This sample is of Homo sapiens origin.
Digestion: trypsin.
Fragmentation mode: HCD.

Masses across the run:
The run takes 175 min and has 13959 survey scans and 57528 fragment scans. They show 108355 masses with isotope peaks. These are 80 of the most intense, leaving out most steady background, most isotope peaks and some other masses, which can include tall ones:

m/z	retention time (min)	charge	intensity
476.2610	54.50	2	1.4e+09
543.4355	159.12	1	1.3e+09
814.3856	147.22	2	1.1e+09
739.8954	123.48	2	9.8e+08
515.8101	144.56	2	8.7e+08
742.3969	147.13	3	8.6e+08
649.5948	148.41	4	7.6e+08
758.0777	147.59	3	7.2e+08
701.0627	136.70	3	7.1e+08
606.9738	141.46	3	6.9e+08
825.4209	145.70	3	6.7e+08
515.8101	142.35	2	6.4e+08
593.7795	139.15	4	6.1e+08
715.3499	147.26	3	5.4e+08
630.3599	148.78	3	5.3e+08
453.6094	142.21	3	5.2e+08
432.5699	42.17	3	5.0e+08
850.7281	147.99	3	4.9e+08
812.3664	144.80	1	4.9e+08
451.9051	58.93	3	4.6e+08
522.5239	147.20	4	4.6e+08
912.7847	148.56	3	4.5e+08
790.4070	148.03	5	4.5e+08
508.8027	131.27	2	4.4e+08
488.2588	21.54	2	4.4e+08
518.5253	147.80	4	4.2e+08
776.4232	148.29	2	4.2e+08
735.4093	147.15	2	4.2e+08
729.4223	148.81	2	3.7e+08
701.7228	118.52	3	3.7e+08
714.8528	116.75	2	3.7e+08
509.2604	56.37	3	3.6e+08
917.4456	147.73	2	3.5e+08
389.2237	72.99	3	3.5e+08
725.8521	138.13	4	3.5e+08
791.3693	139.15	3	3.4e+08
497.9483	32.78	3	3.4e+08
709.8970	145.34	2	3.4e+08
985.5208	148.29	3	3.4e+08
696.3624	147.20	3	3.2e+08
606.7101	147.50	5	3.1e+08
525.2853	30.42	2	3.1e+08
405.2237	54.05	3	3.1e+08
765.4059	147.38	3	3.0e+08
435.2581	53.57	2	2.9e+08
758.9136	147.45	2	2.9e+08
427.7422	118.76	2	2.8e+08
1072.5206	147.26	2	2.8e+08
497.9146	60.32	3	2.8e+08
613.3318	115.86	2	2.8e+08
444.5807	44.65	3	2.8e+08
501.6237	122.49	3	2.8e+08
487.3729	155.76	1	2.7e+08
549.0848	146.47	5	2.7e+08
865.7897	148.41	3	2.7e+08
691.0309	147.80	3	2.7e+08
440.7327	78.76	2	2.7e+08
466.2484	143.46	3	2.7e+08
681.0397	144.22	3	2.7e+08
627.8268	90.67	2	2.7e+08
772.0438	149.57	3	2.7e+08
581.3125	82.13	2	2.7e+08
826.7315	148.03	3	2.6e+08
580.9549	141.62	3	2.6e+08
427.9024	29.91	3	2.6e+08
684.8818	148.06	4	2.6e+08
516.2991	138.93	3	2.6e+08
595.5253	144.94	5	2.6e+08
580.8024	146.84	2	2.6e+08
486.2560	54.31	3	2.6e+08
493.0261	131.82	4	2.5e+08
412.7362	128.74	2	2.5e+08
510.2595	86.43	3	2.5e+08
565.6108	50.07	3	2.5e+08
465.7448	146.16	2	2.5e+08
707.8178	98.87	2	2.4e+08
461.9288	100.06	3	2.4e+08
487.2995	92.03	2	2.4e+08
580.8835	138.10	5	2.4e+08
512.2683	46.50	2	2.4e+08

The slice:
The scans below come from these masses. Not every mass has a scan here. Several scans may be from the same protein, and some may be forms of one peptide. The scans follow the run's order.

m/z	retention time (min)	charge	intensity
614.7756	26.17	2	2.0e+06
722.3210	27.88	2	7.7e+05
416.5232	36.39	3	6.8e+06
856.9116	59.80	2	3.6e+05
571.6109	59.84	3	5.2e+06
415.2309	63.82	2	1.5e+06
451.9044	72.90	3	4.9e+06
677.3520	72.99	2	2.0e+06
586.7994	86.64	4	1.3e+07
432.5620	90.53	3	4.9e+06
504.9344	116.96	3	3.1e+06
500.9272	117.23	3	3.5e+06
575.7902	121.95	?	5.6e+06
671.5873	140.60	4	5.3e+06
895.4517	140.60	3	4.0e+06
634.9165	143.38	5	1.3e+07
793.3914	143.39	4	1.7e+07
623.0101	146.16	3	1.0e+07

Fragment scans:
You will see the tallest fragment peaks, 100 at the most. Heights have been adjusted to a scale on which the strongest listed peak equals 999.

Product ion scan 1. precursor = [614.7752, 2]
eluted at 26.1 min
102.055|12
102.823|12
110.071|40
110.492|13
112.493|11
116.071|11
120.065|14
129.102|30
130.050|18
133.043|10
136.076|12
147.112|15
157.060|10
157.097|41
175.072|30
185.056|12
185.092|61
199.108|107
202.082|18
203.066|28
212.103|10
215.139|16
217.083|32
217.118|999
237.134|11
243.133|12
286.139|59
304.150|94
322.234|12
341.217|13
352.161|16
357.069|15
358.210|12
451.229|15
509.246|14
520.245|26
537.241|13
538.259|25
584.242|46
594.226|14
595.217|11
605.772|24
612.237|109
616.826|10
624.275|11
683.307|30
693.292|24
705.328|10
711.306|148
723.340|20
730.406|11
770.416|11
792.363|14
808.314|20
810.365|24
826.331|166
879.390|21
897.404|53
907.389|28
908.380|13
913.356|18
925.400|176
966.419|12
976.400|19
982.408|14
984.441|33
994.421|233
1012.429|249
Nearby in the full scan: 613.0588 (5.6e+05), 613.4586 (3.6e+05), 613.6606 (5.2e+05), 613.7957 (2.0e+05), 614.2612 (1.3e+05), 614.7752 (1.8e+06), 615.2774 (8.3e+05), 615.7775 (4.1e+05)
ID: DSSGQHVDVSPT [confident, 99%]
Ion assignments: 217.118 [y2], 1012.429 [b10], 994.421 [b10-H2O], 925.400 [b9], 826.331 [b8], 711.306 [b7], 612.237 [b6], 199.108 [y2-H2O], 304.150 [y3], 185.092 [int(SP)], 286.139 [y3-H2O], 897.404 [a9], 584.242 [a6], 157.097 [int(SP-CO)], 110.071 [imm H], 984.441 [a10], 683.307 [a7], 175.072 [a2], 203.066 [b2], 907.389 [b9-H2O], 605.772 [prec-H2O²⁺], 693.292 [b7-H2O], 808.314 [b8-H2O], 352.161 [int(HVD)], 451.229 [int(HVDV)], 594.226 [b6-H2O], 120.065 [y1], 908.380 [b9-NH3], 102.055 [y1-H2O], 185.056 [b2-H2O], 237.134 [int(HV)]

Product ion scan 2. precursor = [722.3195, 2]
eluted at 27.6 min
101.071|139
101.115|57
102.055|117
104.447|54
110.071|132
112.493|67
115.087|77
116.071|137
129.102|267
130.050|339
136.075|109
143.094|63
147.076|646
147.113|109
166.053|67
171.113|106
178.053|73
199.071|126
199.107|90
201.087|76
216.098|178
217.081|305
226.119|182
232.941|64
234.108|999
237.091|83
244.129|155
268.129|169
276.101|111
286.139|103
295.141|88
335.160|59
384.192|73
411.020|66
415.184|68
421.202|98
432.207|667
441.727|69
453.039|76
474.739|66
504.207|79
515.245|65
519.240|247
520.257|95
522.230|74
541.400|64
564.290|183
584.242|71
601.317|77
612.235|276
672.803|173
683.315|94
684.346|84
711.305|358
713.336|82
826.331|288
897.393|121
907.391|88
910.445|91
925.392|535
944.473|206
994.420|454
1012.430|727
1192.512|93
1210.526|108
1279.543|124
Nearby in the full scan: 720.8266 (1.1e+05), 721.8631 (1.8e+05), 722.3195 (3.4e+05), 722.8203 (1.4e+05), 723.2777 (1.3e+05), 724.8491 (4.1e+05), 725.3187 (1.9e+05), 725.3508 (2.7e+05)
Against scan 1, the neutral mass is about 215.09 Da heavier. The peaks in common include that scan's b6, b7, b8, b9 and b10. Moved by the same mass: scan 1's y2 to 432.207 (y4 here), y3 to 519.240 (y5 here).
ID: DSSGQHVDVSPTSQ [confident, 99%]
Ion assignments: 234.108 [y2], 1012.430 [b10], 432.207 [y4], 147.076 [y1], 925.392 [b9], 994.420 [b10-H2O], 711.305 [b7], 130.050 [y1-NH3], 217.081 [y2-NH3], 826.331 [b8], 612.235 [b6], 519.240 [y5], 216.098 [y2-H2O], 268.129 [int(SPT-H2O)], 101.071 [imm Q], 110.071 [imm H], 1279.543 [b13-H2O], 1210.526 [b12], 171.113 [int(PT-CO)], 286.139 [int(SPT)], 1192.512 [b12-H2O], 199.107 [int(PT)], 907.391 [b9-H2O], 584.242 [a6], 415.184 [y4-NH3]

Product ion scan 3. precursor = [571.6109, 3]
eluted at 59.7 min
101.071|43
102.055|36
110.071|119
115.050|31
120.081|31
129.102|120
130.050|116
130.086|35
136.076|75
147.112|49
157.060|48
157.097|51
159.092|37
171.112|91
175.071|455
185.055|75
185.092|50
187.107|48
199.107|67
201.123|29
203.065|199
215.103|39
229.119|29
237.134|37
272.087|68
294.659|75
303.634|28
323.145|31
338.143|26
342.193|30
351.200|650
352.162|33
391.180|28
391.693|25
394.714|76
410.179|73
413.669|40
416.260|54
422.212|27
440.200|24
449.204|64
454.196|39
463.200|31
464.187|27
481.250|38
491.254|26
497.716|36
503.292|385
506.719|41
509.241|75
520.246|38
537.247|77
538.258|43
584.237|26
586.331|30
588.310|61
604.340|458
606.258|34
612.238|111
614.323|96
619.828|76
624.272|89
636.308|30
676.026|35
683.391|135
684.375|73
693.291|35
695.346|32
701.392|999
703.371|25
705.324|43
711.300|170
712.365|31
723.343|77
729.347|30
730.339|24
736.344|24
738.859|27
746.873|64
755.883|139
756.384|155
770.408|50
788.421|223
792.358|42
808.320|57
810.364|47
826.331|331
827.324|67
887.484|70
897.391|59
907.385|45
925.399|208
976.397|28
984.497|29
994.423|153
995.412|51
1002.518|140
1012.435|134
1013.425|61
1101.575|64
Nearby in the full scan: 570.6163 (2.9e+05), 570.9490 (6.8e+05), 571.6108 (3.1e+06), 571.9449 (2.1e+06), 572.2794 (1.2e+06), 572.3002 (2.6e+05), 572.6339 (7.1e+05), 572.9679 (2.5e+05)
Against scan 2, the neutral mass is about 269.19 Da heavier. The peaks in common include scan 2's b6, b7, b8, b9 and b10. Moved by the same mass: scan 2's y1 to 416.260 (y3 here), y2 to 503.292 (y4 here), y4 to 701.392 (y6 here), y5 to 788.421 (y7 here).
ID: DSSGQHVDVSPTSQRL [confident, 99%]
Ion assignments: 701.392 [y6], 351.200 [y6²⁺], 604.340 [y5], 175.071 [a2], 503.292 [y4], 826.331 [b8], 788.421 [y7], 925.399 [b9], 203.065 [b2], 711.300 [b7], 756.384 [y14²⁺ isotope], 994.423 [b10-H2O], 1002.518 [y9], 755.883 [y14²⁺], 1012.435 [b10], 110.071 [imm H], 612.238 [b6], 171.112 [int(PT-CO)], 394.714 [y7²⁺], 619.828 [y11²⁺], 185.055 [b2-H2O], 410.179 [int(SGQH)], 887.484 [y8], 272.087 [b3-H2O], 199.107 [int(PT)], 746.873 [y14-H2O²⁺], 808.320 [b8-H2O], 416.260 [y3], 157.097 [int(SP-CO)], 995.412 [b10-NH3], 770.408 [y7-H2O], 185.092 [int(SP)], 187.107 [int(VS)], 907.385 [b9-H2O], 101.071 [imm Q], 506.719 [b10²⁺], 413.669 [b8²⁺], 215.103 [int(VD)], 454.196 [b9-H2O²⁺], 237.134 [int(HV)], 497.716 [b10-H2O²⁺], 693.291 [b7-H2O], 352.162 [int(HVD)], 712.365 [y13²⁺], 463.200 [b9²⁺], 323.145 [int(GQH)], 342.193 [y6-H2O²⁺], 586.331 [y5-H2O], 422.212 [int(GQHV)], 584.237 [a6]

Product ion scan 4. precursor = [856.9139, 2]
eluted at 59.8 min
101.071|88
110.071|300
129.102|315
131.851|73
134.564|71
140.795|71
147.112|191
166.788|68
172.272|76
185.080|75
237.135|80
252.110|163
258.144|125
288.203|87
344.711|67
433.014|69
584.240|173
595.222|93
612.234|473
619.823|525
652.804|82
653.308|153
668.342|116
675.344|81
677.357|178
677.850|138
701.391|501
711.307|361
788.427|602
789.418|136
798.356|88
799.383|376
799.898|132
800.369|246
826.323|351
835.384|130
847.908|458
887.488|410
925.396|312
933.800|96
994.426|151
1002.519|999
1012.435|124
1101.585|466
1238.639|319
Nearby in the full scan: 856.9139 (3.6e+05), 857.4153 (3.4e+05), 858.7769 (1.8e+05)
The same neutral mass as scan 3, in a different charge state and at about the same time. Shared peaks include that scan's b8, b9, b10, y6, y7, y8, y9 and y11²⁺.
ID: DSSGQHVDVSPTSQRL [probable, 90%]
Ion assignments: 1002.519 [y9], 788.427 [y7], 619.823 [y11²⁺], 701.391 [y6], 612.234 [b6], 1101.585 [y10], 847.908 [prec-H2O²⁺], 887.488 [y8], 711.307 [b7], 826.323 [b8], 1238.639 [y11], 925.396 [b9], 110.071 [imm H], 584.240 [a6], 994.426 [b10-H2O], 1012.435 [b10], 101.071 [imm Q], 288.203 [y2], 675.344 [y12-NH3²⁺], 237.135 [int(HV)]

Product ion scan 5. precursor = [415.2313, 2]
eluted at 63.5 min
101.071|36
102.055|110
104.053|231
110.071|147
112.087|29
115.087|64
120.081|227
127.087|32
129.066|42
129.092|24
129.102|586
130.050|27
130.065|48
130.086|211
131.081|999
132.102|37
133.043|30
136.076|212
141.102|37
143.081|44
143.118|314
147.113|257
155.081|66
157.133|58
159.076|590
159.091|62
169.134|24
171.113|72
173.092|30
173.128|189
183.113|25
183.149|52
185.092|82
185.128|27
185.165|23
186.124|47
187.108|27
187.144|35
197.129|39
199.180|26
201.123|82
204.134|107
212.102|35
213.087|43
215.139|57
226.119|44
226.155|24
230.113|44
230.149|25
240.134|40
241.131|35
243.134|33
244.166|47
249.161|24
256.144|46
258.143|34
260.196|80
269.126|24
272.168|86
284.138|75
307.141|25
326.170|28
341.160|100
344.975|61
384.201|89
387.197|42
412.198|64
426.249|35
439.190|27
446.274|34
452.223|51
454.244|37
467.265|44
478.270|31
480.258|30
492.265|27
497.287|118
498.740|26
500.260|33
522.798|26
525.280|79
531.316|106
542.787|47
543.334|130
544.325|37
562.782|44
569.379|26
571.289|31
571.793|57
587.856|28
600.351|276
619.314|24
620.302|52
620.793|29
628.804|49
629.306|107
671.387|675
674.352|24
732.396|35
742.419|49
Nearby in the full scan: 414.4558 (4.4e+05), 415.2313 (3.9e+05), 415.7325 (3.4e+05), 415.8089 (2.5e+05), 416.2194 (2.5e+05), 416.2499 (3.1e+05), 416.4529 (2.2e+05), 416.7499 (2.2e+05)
ID: SAAGPWLK [confident, 99%]
Ion assignments: 131.081 [a2], 671.387 [y6], 159.076 [b2], 129.102 [y1-H2O], 600.351 [y5], 147.113 [y1], 130.086 [y1-NH3], 543.334 [y4], 341.160 [int(GPW)], 272.168 [y4²⁺], 260.196 [y2], 412.198 [int(AGPW)], 159.091 [imm W], 742.419 [y7], 226.119 [int(AGP)], 230.113 [b3], 454.244 [int(GPWL)], 212.102 [b3-H2O], 446.274 [y3], 269.126 [b4-H2O]

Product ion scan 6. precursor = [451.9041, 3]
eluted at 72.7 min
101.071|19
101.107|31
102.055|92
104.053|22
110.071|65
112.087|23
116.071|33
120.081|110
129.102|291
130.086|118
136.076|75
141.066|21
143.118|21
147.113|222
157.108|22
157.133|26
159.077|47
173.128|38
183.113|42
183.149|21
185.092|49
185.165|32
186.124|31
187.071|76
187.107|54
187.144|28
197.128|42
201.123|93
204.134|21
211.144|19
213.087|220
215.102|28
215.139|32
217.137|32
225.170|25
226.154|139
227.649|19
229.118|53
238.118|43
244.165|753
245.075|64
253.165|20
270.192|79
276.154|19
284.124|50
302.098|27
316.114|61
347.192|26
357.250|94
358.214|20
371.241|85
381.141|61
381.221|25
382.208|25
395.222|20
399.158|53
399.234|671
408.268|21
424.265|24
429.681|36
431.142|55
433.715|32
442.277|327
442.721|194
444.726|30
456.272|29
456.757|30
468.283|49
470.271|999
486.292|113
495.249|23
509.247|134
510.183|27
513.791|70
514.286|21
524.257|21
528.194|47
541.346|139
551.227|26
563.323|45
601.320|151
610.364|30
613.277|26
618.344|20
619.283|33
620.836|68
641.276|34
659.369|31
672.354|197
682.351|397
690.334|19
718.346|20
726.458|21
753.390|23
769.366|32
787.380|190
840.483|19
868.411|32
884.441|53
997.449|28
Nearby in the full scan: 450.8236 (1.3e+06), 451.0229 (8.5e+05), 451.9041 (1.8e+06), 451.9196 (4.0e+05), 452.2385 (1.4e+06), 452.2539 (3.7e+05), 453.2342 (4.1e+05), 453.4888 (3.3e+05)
ID: RLEAPDADELPK [confident, 99%]
Ion assignments: 470.271 [b4], 244.165 [y2], 399.234 [b3], 682.351 [b6], 442.277 [a4], 129.102 [y1-H2O], 147.113 [y1], 213.087 [int(PD)], 672.354 [y6], 442.721 [y8²⁺], 787.380 [y7], 601.320 [y5], 226.154 [y2-H2O], 130.086 [y1-NH3], 486.292 [y4], 357.250 [y3], 102.055 [imm E], 371.241 [a3], 270.192 [b2], 187.071 [int(DA)], 245.075 [int(DE)], 316.114 [int(ADE)], 431.142 [int(DADE)], 884.441 [y8], 284.124 [int(APD)], 185.092 [int(PD-CO)], 468.283 [y4-H2O], 528.194 [int(PDADE)], 159.077 [int(DA-CO)], 641.276 [int(PDADEL)], 433.715 [y8-H2O²⁺], 769.366 [y7-H2O], 868.411 [b8], 101.107 [imm K], 997.449 [b9], 302.098 [int(DAD)], 382.208 [b3-NH3], 381.221 [b3-H2O], 753.390 [b7], 112.087 [imm R-NH3], 183.149 [int(LP-CO)], 253.165 [b2-NH3], 211.144 [int(LP)]

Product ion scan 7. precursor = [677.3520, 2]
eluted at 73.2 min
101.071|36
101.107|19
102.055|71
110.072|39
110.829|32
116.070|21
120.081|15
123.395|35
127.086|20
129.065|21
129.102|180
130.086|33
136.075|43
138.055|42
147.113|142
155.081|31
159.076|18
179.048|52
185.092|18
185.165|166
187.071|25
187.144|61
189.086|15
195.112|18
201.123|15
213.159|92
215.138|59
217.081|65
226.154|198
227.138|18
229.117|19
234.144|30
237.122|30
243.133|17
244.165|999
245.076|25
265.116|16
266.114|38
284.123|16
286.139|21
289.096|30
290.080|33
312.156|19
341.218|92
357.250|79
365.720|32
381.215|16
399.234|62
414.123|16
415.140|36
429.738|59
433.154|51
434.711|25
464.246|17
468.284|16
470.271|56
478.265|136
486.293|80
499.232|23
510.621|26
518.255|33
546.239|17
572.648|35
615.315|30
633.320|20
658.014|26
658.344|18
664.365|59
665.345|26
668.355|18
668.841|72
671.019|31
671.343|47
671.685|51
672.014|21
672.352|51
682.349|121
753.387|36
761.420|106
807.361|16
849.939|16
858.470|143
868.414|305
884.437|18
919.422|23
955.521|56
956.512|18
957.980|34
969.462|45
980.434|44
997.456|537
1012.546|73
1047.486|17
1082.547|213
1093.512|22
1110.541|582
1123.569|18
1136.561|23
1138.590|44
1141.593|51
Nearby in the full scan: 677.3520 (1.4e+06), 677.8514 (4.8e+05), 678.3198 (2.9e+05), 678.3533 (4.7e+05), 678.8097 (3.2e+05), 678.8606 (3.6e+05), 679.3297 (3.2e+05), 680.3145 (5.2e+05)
The same neutral mass as scan 6, in a different charge state. Shared peaks include scan 6's b8, b9, y1, y2, y3, y4, y6 and y8.
ID: RLEAPDADELPK [confident, 99%]
Ion assignments: 244.165 [y2], 1110.541 [b10], 997.456 [b9], 868.414 [b8], 1082.547 [a10], 226.154 [y2-H2O], 129.102 [y1-H2O], 147.113 [y1], 682.349 [b6], 486.293 [y4], 357.250 [y3], 668.841 [prec-NH3²⁺], 102.055 [imm E], 217.081 [int(DE-CO)], 399.234 [b3], 215.138 [int(LE-CO)], 470.271 [b4], 672.352 [y6], 969.462 [a9], 980.434 [b9-NH3], 753.387 [b7], 130.086 [y1-NH3], 245.076 [int(DE)], 434.711 [b8²⁺], 187.071 [int(DA)], 499.232 [b9²⁺], 1093.512 [b10-NH3], 101.107 [imm K], 159.076 [int(DA-CO)], 884.437 [y8], 227.138 [y2-NH3], 243.133 [int(LE)], 468.284 [y4-H2O], 284.123 [int(APD)]

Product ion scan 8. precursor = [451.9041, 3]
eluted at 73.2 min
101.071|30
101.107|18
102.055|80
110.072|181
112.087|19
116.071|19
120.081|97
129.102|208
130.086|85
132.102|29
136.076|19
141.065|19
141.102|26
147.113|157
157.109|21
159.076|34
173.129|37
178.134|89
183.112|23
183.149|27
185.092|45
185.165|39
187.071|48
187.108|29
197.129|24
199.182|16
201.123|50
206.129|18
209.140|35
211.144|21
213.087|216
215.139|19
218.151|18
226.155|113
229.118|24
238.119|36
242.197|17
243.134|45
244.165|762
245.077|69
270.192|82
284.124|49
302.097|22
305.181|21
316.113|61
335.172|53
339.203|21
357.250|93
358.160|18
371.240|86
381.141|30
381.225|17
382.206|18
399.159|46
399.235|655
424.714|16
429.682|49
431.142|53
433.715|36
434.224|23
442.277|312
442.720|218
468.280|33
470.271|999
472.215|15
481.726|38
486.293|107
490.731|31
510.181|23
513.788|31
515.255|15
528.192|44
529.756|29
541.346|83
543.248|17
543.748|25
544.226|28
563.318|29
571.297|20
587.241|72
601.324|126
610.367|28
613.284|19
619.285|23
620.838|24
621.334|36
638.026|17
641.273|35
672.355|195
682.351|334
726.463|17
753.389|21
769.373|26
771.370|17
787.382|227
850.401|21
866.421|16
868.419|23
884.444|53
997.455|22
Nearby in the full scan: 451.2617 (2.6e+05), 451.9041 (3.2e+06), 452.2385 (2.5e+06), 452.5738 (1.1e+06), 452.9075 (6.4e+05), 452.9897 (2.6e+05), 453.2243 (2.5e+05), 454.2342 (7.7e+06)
Same precursor as scan 6. Recurring here: scan 6's y1, y2, y3, y4, y5, y6, y7 and y8²⁺.
ID: RLEAPDADELPK [confident, 99%]
Ion assignments: 470.271 [b4], 244.165 [y2], 399.235 [b3], 682.351 [b6], 442.277 [a4], 787.382 [y7], 442.720 [y8²⁺], 213.087 [int(PD)], 129.102 [y1-H2O], 672.355 [y6], 147.113 [y1], 601.324 [y5], 226.155 [y2-H2O], 486.293 [y4], 357.250 [y3], 371.240 [a3], 130.086 [y1-NH3], 270.192 [b2], 102.055 [imm E], 245.077 [int(DE)], 316.113 [int(ADE)], 431.142 [int(DADE)], 284.124 [int(APD)], 187.071 [int(DA)], 243.134 [int(LE)], 185.092 [int(PD-CO)], 528.192 [int(PDADE)], 433.715 [y8-H2O²⁺], 641.273 [int(PDADEL)], 159.076 [int(DA-CO)], 468.280 [y4-H2O], 183.149 [int(LP-CO)], 769.373 [y7-H2O], 868.419 [b8], 302.097 [int(DAD)], 997.455 [b9], 753.389 [b7], 850.401 [b8-H2O], 211.144 [int(LP)], 112.087 [imm R-NH3], 215.139 [int(LE-CO)], 382.206 [b3-NH3], 358.160 [int(DEL)], 101.107 [imm K], 242.197 [a2], 381.225 [b3-H2O], 866.421 [y8-H2O]

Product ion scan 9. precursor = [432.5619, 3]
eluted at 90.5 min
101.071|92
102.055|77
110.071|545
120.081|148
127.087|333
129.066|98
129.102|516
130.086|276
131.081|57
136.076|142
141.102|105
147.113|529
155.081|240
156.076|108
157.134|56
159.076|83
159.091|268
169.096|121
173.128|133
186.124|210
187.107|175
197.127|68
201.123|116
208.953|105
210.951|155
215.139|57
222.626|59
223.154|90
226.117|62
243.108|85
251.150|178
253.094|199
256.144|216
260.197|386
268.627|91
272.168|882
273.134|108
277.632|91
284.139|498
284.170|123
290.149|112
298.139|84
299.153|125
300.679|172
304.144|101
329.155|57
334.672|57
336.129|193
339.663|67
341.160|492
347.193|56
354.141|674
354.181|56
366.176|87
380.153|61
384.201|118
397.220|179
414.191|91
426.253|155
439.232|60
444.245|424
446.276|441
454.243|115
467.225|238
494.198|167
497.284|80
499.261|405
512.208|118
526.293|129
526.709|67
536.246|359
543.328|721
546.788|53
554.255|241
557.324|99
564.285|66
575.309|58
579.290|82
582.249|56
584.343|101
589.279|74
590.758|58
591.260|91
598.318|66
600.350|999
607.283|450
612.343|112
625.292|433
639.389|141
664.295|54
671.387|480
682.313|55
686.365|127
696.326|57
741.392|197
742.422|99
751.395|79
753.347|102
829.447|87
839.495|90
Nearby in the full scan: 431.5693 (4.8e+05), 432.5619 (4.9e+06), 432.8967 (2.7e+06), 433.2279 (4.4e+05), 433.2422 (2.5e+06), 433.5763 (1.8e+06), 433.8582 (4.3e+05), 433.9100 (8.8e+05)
Compared with scan 5, this peptide measures about 466.22 Da heavier. The peaks in common include scan 5's y1, y2, y3, y4, y4²⁺, y5, y6 and y7. Shifted by that mass: that scan's b2 to 625.292 (b6 here), b3 to 696.326 (b7 here).
ID: TDHISAAGPWLK [confident, 99%]
Ion assignments: 600.350 [y5], 272.168 [y4²⁺], 543.328 [y4], 354.141 [b3], 110.071 [imm H], 147.113 [y1], 129.102 [y1-H2O], 284.139 [int(PW)], 341.160 [int(GPW)], 671.387 [y6], 607.283 [b6-H2O], 446.276 [y3], 625.292 [b6], 260.197 [y2], 536.246 [b5-H2O], 127.087 [int(GP-CO)], 130.086 [y1-NH3], 159.091 [imm W], 554.255 [b5], 155.081 [int(GP)], 467.225 [b4], 256.144 [int(PW-CO)], 253.094 [int(DH)], 336.129 [b3-H2O], 251.150 [int(HI)], 300.679 [y5²⁺], 173.128 [int(IS-CO)], 201.123 [int(IS)], 454.243 [int(GPWL)], 753.347 [b8], 304.144 [b6-H2O²⁺], 742.422 [y7], 129.066 [int(AG)], 101.071 [int(AG-CO)], 277.632 [b5²⁺], 268.627 [b5-H2O²⁺], 223.154 [int(HI-CO)], 366.176 [int(DHI)], 159.076 [int(SA)], 339.663 [b7-H2O²⁺], 226.117 [int(AGP)], 439.232 [a4], 696.326 [b7], 131.081 [int(SA-CO)]

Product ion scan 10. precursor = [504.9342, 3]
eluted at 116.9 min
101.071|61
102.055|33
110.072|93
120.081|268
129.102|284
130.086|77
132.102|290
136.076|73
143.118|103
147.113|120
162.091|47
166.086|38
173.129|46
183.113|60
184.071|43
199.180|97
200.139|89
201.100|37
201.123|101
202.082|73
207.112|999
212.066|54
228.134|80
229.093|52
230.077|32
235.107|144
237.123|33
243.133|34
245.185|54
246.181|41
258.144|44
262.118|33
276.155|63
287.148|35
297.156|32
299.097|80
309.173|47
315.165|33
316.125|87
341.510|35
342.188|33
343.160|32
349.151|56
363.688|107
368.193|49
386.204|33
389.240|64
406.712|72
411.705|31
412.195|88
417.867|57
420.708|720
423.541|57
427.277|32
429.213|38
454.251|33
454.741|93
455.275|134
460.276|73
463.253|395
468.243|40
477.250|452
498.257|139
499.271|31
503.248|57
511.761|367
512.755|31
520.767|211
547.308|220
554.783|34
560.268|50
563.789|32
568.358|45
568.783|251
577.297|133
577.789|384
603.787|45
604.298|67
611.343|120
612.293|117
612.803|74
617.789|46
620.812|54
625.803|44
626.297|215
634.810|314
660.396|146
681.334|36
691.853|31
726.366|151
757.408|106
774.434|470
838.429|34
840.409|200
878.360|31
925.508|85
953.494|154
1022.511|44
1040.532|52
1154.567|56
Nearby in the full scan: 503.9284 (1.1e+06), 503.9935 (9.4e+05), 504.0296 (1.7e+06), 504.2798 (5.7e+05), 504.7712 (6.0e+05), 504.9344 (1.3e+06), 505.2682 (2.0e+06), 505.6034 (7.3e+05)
ID: FRGHLDNISNNLL [confident, 99%]
Ion assignments: 420.708 [b7²⁺], 477.250 [b8²⁺], 577.789 [b10²⁺], 511.761 [b9-H2O²⁺], 634.810 [b11²⁺], 132.102 [y1], 120.081 [imm F], 568.783 [b10-H2O²⁺], 626.297 [b11-NH3²⁺], 520.767 [b9²⁺], 840.409 [b7], 953.494 [b8], 726.366 [b6], 498.257 [b4], 611.343 [b5], 363.688 [b6²⁺], 201.123 [int(IS)], 110.072 [imm H], 200.139 [int(NI-CO)], 412.195 [b7-NH3²⁺], 316.125 [int(SNN)], 228.134 [int(NI)], 202.082 [int(SN)], 183.113 [int(IS-H2O)], 1154.567 [b10], 245.185 [y2], 229.093 [int(NN)], 1040.532 [b9], 173.129 [int(IS-CO)], 625.803 [b11-H2O²⁺], 1022.511 [b9-H2O], 184.071 [int(SN-H2O)], 468.243 [b8-H2O²⁺], 201.100 [int(NN-CO)], 287.148 [b2-NH3], 315.165 [int(NIS)], 230.077 [int(DN)], 297.156 [int(NIS-H2O)], 343.160 [int(LDN)], 411.705 [b7-H2O²⁺]

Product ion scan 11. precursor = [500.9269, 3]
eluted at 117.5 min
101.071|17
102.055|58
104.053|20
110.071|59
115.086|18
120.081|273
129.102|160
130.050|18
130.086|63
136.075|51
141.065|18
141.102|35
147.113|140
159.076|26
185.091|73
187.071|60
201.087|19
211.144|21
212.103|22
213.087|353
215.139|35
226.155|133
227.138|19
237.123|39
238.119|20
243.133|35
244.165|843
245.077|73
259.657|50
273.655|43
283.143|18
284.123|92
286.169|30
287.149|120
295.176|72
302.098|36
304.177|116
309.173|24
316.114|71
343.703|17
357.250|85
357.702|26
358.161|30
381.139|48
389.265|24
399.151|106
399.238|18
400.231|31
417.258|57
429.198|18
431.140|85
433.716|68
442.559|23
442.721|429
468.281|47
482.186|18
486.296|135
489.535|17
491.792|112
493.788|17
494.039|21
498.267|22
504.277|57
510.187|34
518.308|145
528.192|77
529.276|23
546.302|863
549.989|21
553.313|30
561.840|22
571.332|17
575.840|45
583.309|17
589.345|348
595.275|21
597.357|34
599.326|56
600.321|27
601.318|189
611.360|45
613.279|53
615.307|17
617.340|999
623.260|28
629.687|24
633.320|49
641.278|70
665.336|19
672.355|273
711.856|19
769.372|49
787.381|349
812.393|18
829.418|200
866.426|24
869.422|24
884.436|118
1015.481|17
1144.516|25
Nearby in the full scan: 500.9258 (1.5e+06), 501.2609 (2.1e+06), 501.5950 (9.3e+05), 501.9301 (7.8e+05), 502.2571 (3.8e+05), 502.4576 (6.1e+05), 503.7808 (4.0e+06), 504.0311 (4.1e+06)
Relative to scan 6, this peptide measures about 147.07 Da heavier. The peaks in common include that scan's y2, y3, y4, y5, y6, y7, y8 and y8²⁺. Moved by the same mass: that scan's b2 to 417.258 (b3 here), b3 to 546.302 (b4 here), b4 to 617.340 (b5 here), b6 to 829.418 (b7 here), b8 to 1015.481 (b9 here).
ID: FRLEAPDADELPK [confident, 99%]
Ion assignments: 617.340 [b5], 546.302 [b4], 244.165 [y2], 442.721 [y8²⁺], 213.087 [int(PD)], 787.381 [y7], 589.345 [a5], 120.081 [imm F], 672.355 [y6], 829.418 [b7], 601.318 [y5], 129.102 [y1-H2O], 518.308 [a4], 147.113 [y1], 486.296 [y4], 226.155 [y2-H2O], 287.149 [b2-NH3], 884.436 [y8], 304.177 [b2], 399.151 [int(PDAD)], 284.123 [int(APD)], 431.140 [int(DADE)], 357.250 [y3], 528.192 [int(PDADE)], 185.091 [int(PD-CO)], 245.077 [int(DE)], 316.114 [int(ADE)], 641.278 [int(PDADEL)], 433.716 [y8-H2O²⁺], 130.086 [y1-NH3], 187.071 [int(DA)], 102.055 [imm E], 417.258 [b3], 599.326 [b5-H2O], 769.372 [y7-H2O], 468.281 [y4-H2O], 273.655 [b4²⁺], 302.098 [int(DAD)], 243.133 [int(LE)], 215.139 [int(LE-CO)], 400.231 [b3-NH3], 358.161 [int(DEL)], 286.169 [b2-H2O], 159.076 [int(DA-CO)], 357.702 [b6²⁺], 1144.516 [b10], 389.265 [a3], 309.173 [b5²⁺], 866.426 [y8-H2O], 529.276 [b4-NH3], 211.144 [int(LP)], 201.087 [int(EA)], 227.138 [y2-NH3], 429.198 [int(ADEL)], 812.393 [b7-NH3], 399.238 [int(RLE)], 1015.481 [b9], 583.309 [y5-H2O]

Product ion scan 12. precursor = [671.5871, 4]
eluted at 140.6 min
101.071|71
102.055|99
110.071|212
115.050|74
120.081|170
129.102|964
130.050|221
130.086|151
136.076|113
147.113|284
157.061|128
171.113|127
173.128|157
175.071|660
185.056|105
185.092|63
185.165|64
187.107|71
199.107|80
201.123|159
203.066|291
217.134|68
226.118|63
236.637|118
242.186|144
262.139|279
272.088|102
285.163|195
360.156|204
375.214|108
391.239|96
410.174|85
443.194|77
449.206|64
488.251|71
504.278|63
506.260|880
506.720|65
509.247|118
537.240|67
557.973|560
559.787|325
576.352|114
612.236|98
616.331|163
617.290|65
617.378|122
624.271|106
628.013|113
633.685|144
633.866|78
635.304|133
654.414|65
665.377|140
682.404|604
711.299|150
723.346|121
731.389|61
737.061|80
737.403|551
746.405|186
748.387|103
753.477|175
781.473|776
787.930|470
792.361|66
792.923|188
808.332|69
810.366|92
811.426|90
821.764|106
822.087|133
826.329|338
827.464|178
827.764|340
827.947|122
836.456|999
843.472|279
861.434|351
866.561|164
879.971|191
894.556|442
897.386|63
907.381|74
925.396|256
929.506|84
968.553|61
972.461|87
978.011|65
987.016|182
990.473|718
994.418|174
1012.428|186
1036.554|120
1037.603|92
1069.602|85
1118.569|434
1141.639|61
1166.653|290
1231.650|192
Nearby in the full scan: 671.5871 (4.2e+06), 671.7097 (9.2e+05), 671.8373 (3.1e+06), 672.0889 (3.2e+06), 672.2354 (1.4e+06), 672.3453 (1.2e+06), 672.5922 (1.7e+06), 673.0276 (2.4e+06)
Against scan 4, the neutral mass is about 970.51 Da heavier. Recurring here: that scan's b6, b7, b8, b9 and b10.
ID: DSSGQHVDVSPTSQRLQLLEPFDK [confident, 99%]
Ion assignments: 836.456 [y14²⁺], 129.102 [y1-H2O], 506.260 [y4], 175.071 [a2], 557.973 [y14³⁺], 737.403 [y12²⁺], 787.930 [y13²⁺], 827.764 [y22³⁺], 826.329 [b8], 203.066 [b2], 147.113 [y1], 262.139 [y2], 925.396 [b9], 110.071 [imm H], 360.156 [int(PFD)], 879.971 [y15²⁺], 1012.428 [b10], 987.016 [y17²⁺], 994.418 [b10-H2O], 120.081 [imm F], 130.086 [y1-NH3], 711.299 [b7], 635.304 [y5], 171.113 [int(PT-CO)], 827.947 [y14-NH3²⁺], 1036.554 [y18²⁺], 185.056 [b2-H2O], 748.387 [y6], 272.088 [b3-H2O], 102.055 [imm E], 612.236 [b6], 929.506 [y16²⁺], 737.061 [y19³⁺], 199.107 [int(PT)], 907.381 [b9-H2O], 101.071 [imm Q], 187.107 [int(VS)], 488.251 [y4-H2O], 617.290 [y5-H2O], 506.720 [b10²⁺], 978.011 [y17-H2O²⁺], 185.092 [int(SP)]

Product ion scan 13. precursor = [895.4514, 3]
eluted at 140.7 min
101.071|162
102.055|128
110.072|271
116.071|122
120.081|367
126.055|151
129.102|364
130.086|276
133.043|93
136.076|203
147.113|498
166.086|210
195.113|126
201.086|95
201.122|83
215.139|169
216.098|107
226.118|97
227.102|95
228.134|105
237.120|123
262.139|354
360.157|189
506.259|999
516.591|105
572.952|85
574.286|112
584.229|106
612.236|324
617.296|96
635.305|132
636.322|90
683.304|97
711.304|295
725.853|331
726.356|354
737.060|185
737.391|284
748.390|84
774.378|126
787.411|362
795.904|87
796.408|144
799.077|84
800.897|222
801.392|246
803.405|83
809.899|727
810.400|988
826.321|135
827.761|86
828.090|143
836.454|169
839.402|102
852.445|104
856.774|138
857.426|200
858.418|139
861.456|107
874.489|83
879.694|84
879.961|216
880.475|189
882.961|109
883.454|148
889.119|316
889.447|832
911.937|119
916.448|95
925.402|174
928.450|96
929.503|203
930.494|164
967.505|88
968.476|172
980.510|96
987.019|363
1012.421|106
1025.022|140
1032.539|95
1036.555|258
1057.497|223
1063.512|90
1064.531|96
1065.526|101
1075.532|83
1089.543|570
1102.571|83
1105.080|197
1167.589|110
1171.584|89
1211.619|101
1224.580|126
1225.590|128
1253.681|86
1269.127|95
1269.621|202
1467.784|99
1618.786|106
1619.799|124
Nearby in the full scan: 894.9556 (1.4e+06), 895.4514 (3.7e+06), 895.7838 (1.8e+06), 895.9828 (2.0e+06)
ID: DSSGQHVDVSPTSQRLQLLEPFDK isolated at M+1 [confident, 99%]
Ion assignments: 506.259 [y4], 889.447 [prec-NH3³⁺], 1089.543 [b20²⁺], 147.113 [y1], 120.081 [imm F], 129.102 [y1-H2O], 987.019 [y17²⁺], 262.139 [y2], 612.236 [b6], 889.119 [prec-H2O³⁺], 711.304 [b7], 130.086 [y1-NH3], 110.072 [imm H], 1036.555 [y18²⁺], 879.961 [y15²⁺], 929.503 [y16²⁺], 1269.621 [b23²⁺ isotope], 1105.080 [y19²⁺], 360.157 [int(PFD)], 925.402 [b9], 968.476 [b18²⁺], 836.454 [y14²⁺], 101.071 [imm Q], 828.090 [y22³⁺ isotope], 1025.022 [b19²⁺], 856.774 [y23³⁺], 826.321 [b8], 635.305 [y5], 102.055 [imm E], 911.937 [b17²⁺], 216.098 [int(SQ)], 1012.421 [b10], 839.402 [b16-NH3²⁺], 617.296 [y5-H2O], 227.102 [int(EP)], 1269.127 [b23²⁺], 827.761 [y22³⁺], 748.390 [y6]

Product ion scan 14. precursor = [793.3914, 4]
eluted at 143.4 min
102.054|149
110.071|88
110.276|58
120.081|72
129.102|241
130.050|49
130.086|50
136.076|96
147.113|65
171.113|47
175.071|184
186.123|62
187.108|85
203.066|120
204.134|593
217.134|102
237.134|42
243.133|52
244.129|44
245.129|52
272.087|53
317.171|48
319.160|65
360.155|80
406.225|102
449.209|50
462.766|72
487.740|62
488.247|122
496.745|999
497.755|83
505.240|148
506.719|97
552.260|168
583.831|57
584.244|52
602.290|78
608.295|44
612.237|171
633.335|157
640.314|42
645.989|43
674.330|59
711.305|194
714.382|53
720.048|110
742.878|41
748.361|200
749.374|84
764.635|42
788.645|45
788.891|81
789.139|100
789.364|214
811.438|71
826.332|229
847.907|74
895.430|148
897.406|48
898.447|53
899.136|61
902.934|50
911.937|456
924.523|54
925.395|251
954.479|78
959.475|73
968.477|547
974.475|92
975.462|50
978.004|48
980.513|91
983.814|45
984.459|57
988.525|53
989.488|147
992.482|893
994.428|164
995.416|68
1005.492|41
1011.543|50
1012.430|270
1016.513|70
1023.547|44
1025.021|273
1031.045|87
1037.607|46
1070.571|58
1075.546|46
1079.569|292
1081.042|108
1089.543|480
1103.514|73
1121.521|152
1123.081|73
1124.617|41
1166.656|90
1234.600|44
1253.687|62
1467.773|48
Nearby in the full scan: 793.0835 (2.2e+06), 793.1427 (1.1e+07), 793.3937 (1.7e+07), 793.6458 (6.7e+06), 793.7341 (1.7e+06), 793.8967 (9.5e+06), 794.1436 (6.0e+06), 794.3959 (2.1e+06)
ID: DSSGQHVDVSPTSQRLQLLEPFDKWDGK isolated at M+1 [confident, 99%]
Ion assignments: 496.745 [y8²⁺], 992.482 [y8], 204.134 [y2], 968.477 [b18²⁺], 1089.543 [b20²⁺], 911.937 [b17²⁺], 1079.569 [y18²⁺], 1025.021 [b19²⁺], 1012.430 [b10], 925.395 [b9], 129.102 [y1-H2O], 826.332 [b8], 748.361 [y6], 711.305 [b7], 175.071 [a2], 612.237 [b6], 552.260 [y9-H2O²⁺], 994.428 [b10-H2O], 633.335 [y5], 1121.521 [y9], 102.054 [imm E], 505.240 [y4], 895.430 [y7], 989.488 [b26³⁺], 488.247 [int(PFDK)], 203.066 [b2], 720.048 [y18³⁺], 217.134 [int(PF-CO)], 789.139 [prec-NH3⁴⁺ isotope], 506.719 [b10²⁺], 974.475 [y8-H2O], 980.513 [y16²⁺], 110.071 [imm H], 1031.045 [y17²⁺], 187.108 [y2-NH3], 788.891 [prec-NH3⁴⁺], 360.155 [int(PFD)], 847.907 [b16²⁺], 1103.514 [y9-H2O], 959.475 [b18-H2O²⁺], 1123.081 [y19²⁺], 120.081 [imm F], 1016.513 [b19-NH3²⁺], 319.160 [y3], 147.113 [y1], 487.740 [y8-H2O²⁺], 186.123 [y2-H2O], 899.136 [y23³⁺], 674.330 [int(PFDKW)], 1070.571 [y18-H2O²⁺], 272.087 [b3-H2O], 584.244 [a6], 245.129 [int(PF)], 243.133 [int(LE)], 975.462 [y8-NH3], 130.086 [y1-NH3], 902.934 [b17-H2O²⁺], 317.171 [y5²⁺], 897.406 [a9], 788.645 [prec-H2O⁴⁺], 1234.600 [y10], 244.129 [int(DK)], 608.295 [b17³⁺], 645.989 [b18³⁺], 237.134 [int(HV)]

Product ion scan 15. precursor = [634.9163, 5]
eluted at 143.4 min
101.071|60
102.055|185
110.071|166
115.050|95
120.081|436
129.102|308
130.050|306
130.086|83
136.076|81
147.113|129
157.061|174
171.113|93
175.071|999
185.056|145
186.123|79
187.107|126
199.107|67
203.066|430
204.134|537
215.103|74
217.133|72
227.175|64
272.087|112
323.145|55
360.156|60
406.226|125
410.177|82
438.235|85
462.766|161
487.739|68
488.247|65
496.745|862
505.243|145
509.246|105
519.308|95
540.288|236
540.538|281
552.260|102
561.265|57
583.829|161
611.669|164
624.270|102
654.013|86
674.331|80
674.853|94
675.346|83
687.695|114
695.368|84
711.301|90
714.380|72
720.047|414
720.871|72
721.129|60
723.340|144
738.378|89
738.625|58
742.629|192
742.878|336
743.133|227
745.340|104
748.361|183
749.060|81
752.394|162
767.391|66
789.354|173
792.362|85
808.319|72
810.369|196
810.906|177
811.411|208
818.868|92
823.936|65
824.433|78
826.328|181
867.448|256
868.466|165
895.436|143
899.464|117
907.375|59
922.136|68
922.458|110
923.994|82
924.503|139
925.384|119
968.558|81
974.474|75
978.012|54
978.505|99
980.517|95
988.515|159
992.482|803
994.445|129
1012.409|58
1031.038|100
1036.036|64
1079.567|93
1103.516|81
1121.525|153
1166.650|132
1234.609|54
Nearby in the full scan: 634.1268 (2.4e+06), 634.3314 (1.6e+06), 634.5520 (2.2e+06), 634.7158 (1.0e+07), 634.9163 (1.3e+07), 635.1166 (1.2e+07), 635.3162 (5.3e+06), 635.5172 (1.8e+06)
ID: DSSGQHVDVSPTSQRLQLLEPFDKWDGK isolated at M+1 [confident, 99%]
Ion assignments: 175.071 [a2], 496.745 [y8²⁺], 992.482 [y8], 204.134 [y2], 120.081 [imm F], 203.066 [b2], 720.047 [y18³⁺], 129.102 [y1-H2O], 102.055 [imm E], 748.361 [y6], 826.328 [b8], 789.354 [int(PFDKWD)], 110.071 [imm H], 1121.525 [y9], 185.056 [b2-H2O], 505.243 [y4], 895.436 [y7], 147.113 [y1], 187.107 [y2-NH3], 687.695 [y17³⁺], 272.087 [b3-H2O], 552.260 [y9-H2O²⁺], 1031.038 [y17²⁺], 980.517 [y16²⁺], 1079.567 [y18²⁺], 171.113 [int(PT-CO)], 711.301 [b7], 738.378 [y12²⁺], 654.013 [y16³⁺], 130.086 [y1-NH3], 410.177 [int(SGQH)], 1103.516 [y9-H2O], 749.060 [y19³⁺], 674.331 [int(PFDKW)], 186.123 [y2-H2O], 974.474 [y8-H2O], 215.103 [int(VD)], 808.319 [b8-H2O], 487.739 [y8-H2O²⁺], 199.107 [int(PT)], 488.247 [int(PFDK)], 227.175 [int(LL)], 101.071 [imm Q], 360.156 [int(PFD)], 561.265 [y9²⁺], 323.145 [int(GQH)], 1234.609 [y10]

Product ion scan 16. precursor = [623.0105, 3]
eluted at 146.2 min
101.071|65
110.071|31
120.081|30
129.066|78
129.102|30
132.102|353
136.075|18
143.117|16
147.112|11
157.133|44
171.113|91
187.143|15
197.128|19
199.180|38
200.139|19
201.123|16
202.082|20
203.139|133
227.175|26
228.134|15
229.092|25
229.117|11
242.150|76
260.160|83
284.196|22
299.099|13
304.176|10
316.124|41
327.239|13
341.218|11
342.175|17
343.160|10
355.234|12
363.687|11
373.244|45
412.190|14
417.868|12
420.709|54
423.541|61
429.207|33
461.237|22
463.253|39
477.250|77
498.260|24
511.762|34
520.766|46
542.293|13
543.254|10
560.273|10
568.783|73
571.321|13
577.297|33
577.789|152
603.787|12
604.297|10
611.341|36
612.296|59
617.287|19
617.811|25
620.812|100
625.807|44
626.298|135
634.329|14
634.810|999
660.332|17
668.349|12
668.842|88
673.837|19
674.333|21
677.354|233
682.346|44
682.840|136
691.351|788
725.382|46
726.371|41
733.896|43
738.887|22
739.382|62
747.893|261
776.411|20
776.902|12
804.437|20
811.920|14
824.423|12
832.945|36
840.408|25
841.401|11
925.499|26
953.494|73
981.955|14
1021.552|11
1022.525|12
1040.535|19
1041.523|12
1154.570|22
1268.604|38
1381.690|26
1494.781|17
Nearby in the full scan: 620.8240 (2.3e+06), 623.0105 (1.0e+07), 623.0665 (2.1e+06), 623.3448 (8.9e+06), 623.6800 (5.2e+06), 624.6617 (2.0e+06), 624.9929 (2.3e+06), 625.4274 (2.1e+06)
Against scan 10, this peptide measures about 354.23 Da heavier. The peaks in common include scan 10's b8, b8²⁺, b9, b9²⁺, b10, b10²⁺, b11²⁺ and y1.
ID: FRGHLDNISNNLLIGAI [confident, 99%]
Ion assignments: 634.810 [b11²⁺], 691.351 [b12²⁺], 132.102 [y1], 747.893 [b13²⁺], 577.789 [b10²⁺], 682.840 [b12-NH3²⁺], 626.298 [b11-NH3²⁺], 203.139 [y2], 171.113 [int(IG)], 260.160 [y3], 129.066 [int(GA)], 477.250 [b8²⁺], 242.150 [y3-H2O], 953.494 [b8], 568.783 [b10-H2O²⁺], 101.071 [int(GA-CO)], 739.382 [b13-NH3²⁺], 420.709 [b7²⁺], 520.766 [b9²⁺], 373.244 [y4], 625.807 [b11-H2O²⁺], 682.346 [b12-H2O²⁺], 316.124 [int(SNN)], 726.371 [b6], 1268.604 [b11], 199.180 [int(LL-CO)], 611.341 [b5], 832.945 [b15²⁺], 511.762 [b9-H2O²⁺], 429.207 [int(NISN)], 110.071 [imm H], 120.081 [imm F], 227.175 [int(LL)], 925.499 [a8], 1381.690 [b12], 840.408 [b7], 229.092 [int(NN)], 498.260 [b4], 738.887 [b13-H2O²⁺], 1154.570 [b10], 284.196 [int(LIG)], 804.437 [b14²⁺], 202.082 [int(SN)], 200.139 [int(NI-CO)], 1040.535 [b9], 342.175 [int(NNL)], 1494.781 [b13], 201.123 [int(IS)], 143.117 [int(IG-CO)], 228.134 [int(NI)], 355.234 [y4-H2O], 1022.525 [b9-H2O], 363.687 [b6²⁺], 229.117 [int(LD)], 341.218 [int(NLL)], 304.176 [b2], 343.160 [int(LDN)]

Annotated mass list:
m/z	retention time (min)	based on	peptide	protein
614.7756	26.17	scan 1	DSSGQHVDVSPT	ACO2
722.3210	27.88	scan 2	DSSGQHVDVSPTSQ	ACO2
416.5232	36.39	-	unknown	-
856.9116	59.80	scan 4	DSSGQHVDVSPTSQRL	ACO2
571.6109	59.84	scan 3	DSSGQHVDVSPTSQRL	ACO2
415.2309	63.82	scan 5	SAAGPWLK	ACO2
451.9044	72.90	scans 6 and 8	RLEAPDADELPK	ACO2
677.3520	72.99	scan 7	RLEAPDADELPK	ACO2
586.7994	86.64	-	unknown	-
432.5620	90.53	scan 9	TDHISAAGPWLK	ACO2
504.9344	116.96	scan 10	FRGHLDNISNNLL	ACO2
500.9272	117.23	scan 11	FRLEAPDADELPK	ACO2
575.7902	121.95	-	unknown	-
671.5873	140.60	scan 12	DSSGQHVDVSPTSQRLQLLEPFDK	ACO2
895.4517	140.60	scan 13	DSSGQHVDVSPTSQRLQLLEPFDK isolated at M+1	ACO2
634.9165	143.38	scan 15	DSSGQHVDVSPTSQRLQLLEPFDKWDGK isolated at M+1	ACO2
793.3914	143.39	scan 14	DSSGQHVDVSPTSQRLQLLEPFDKWDGK isolated at M+1	ACO2
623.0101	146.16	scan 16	FRGHLDNISNNLLIGAI	ACO2

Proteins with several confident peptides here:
- Scans 1, 2, 3, 4, 5, 6, 7, 8, 9, 10, 11, 12, 13, 14, 15 and 16: 11 peptides of Aconitate hydratase, mitochondrial (ACO2, Q99798). These scans cover residues 522-534, 550-577 and 594-622 of its 780 residues.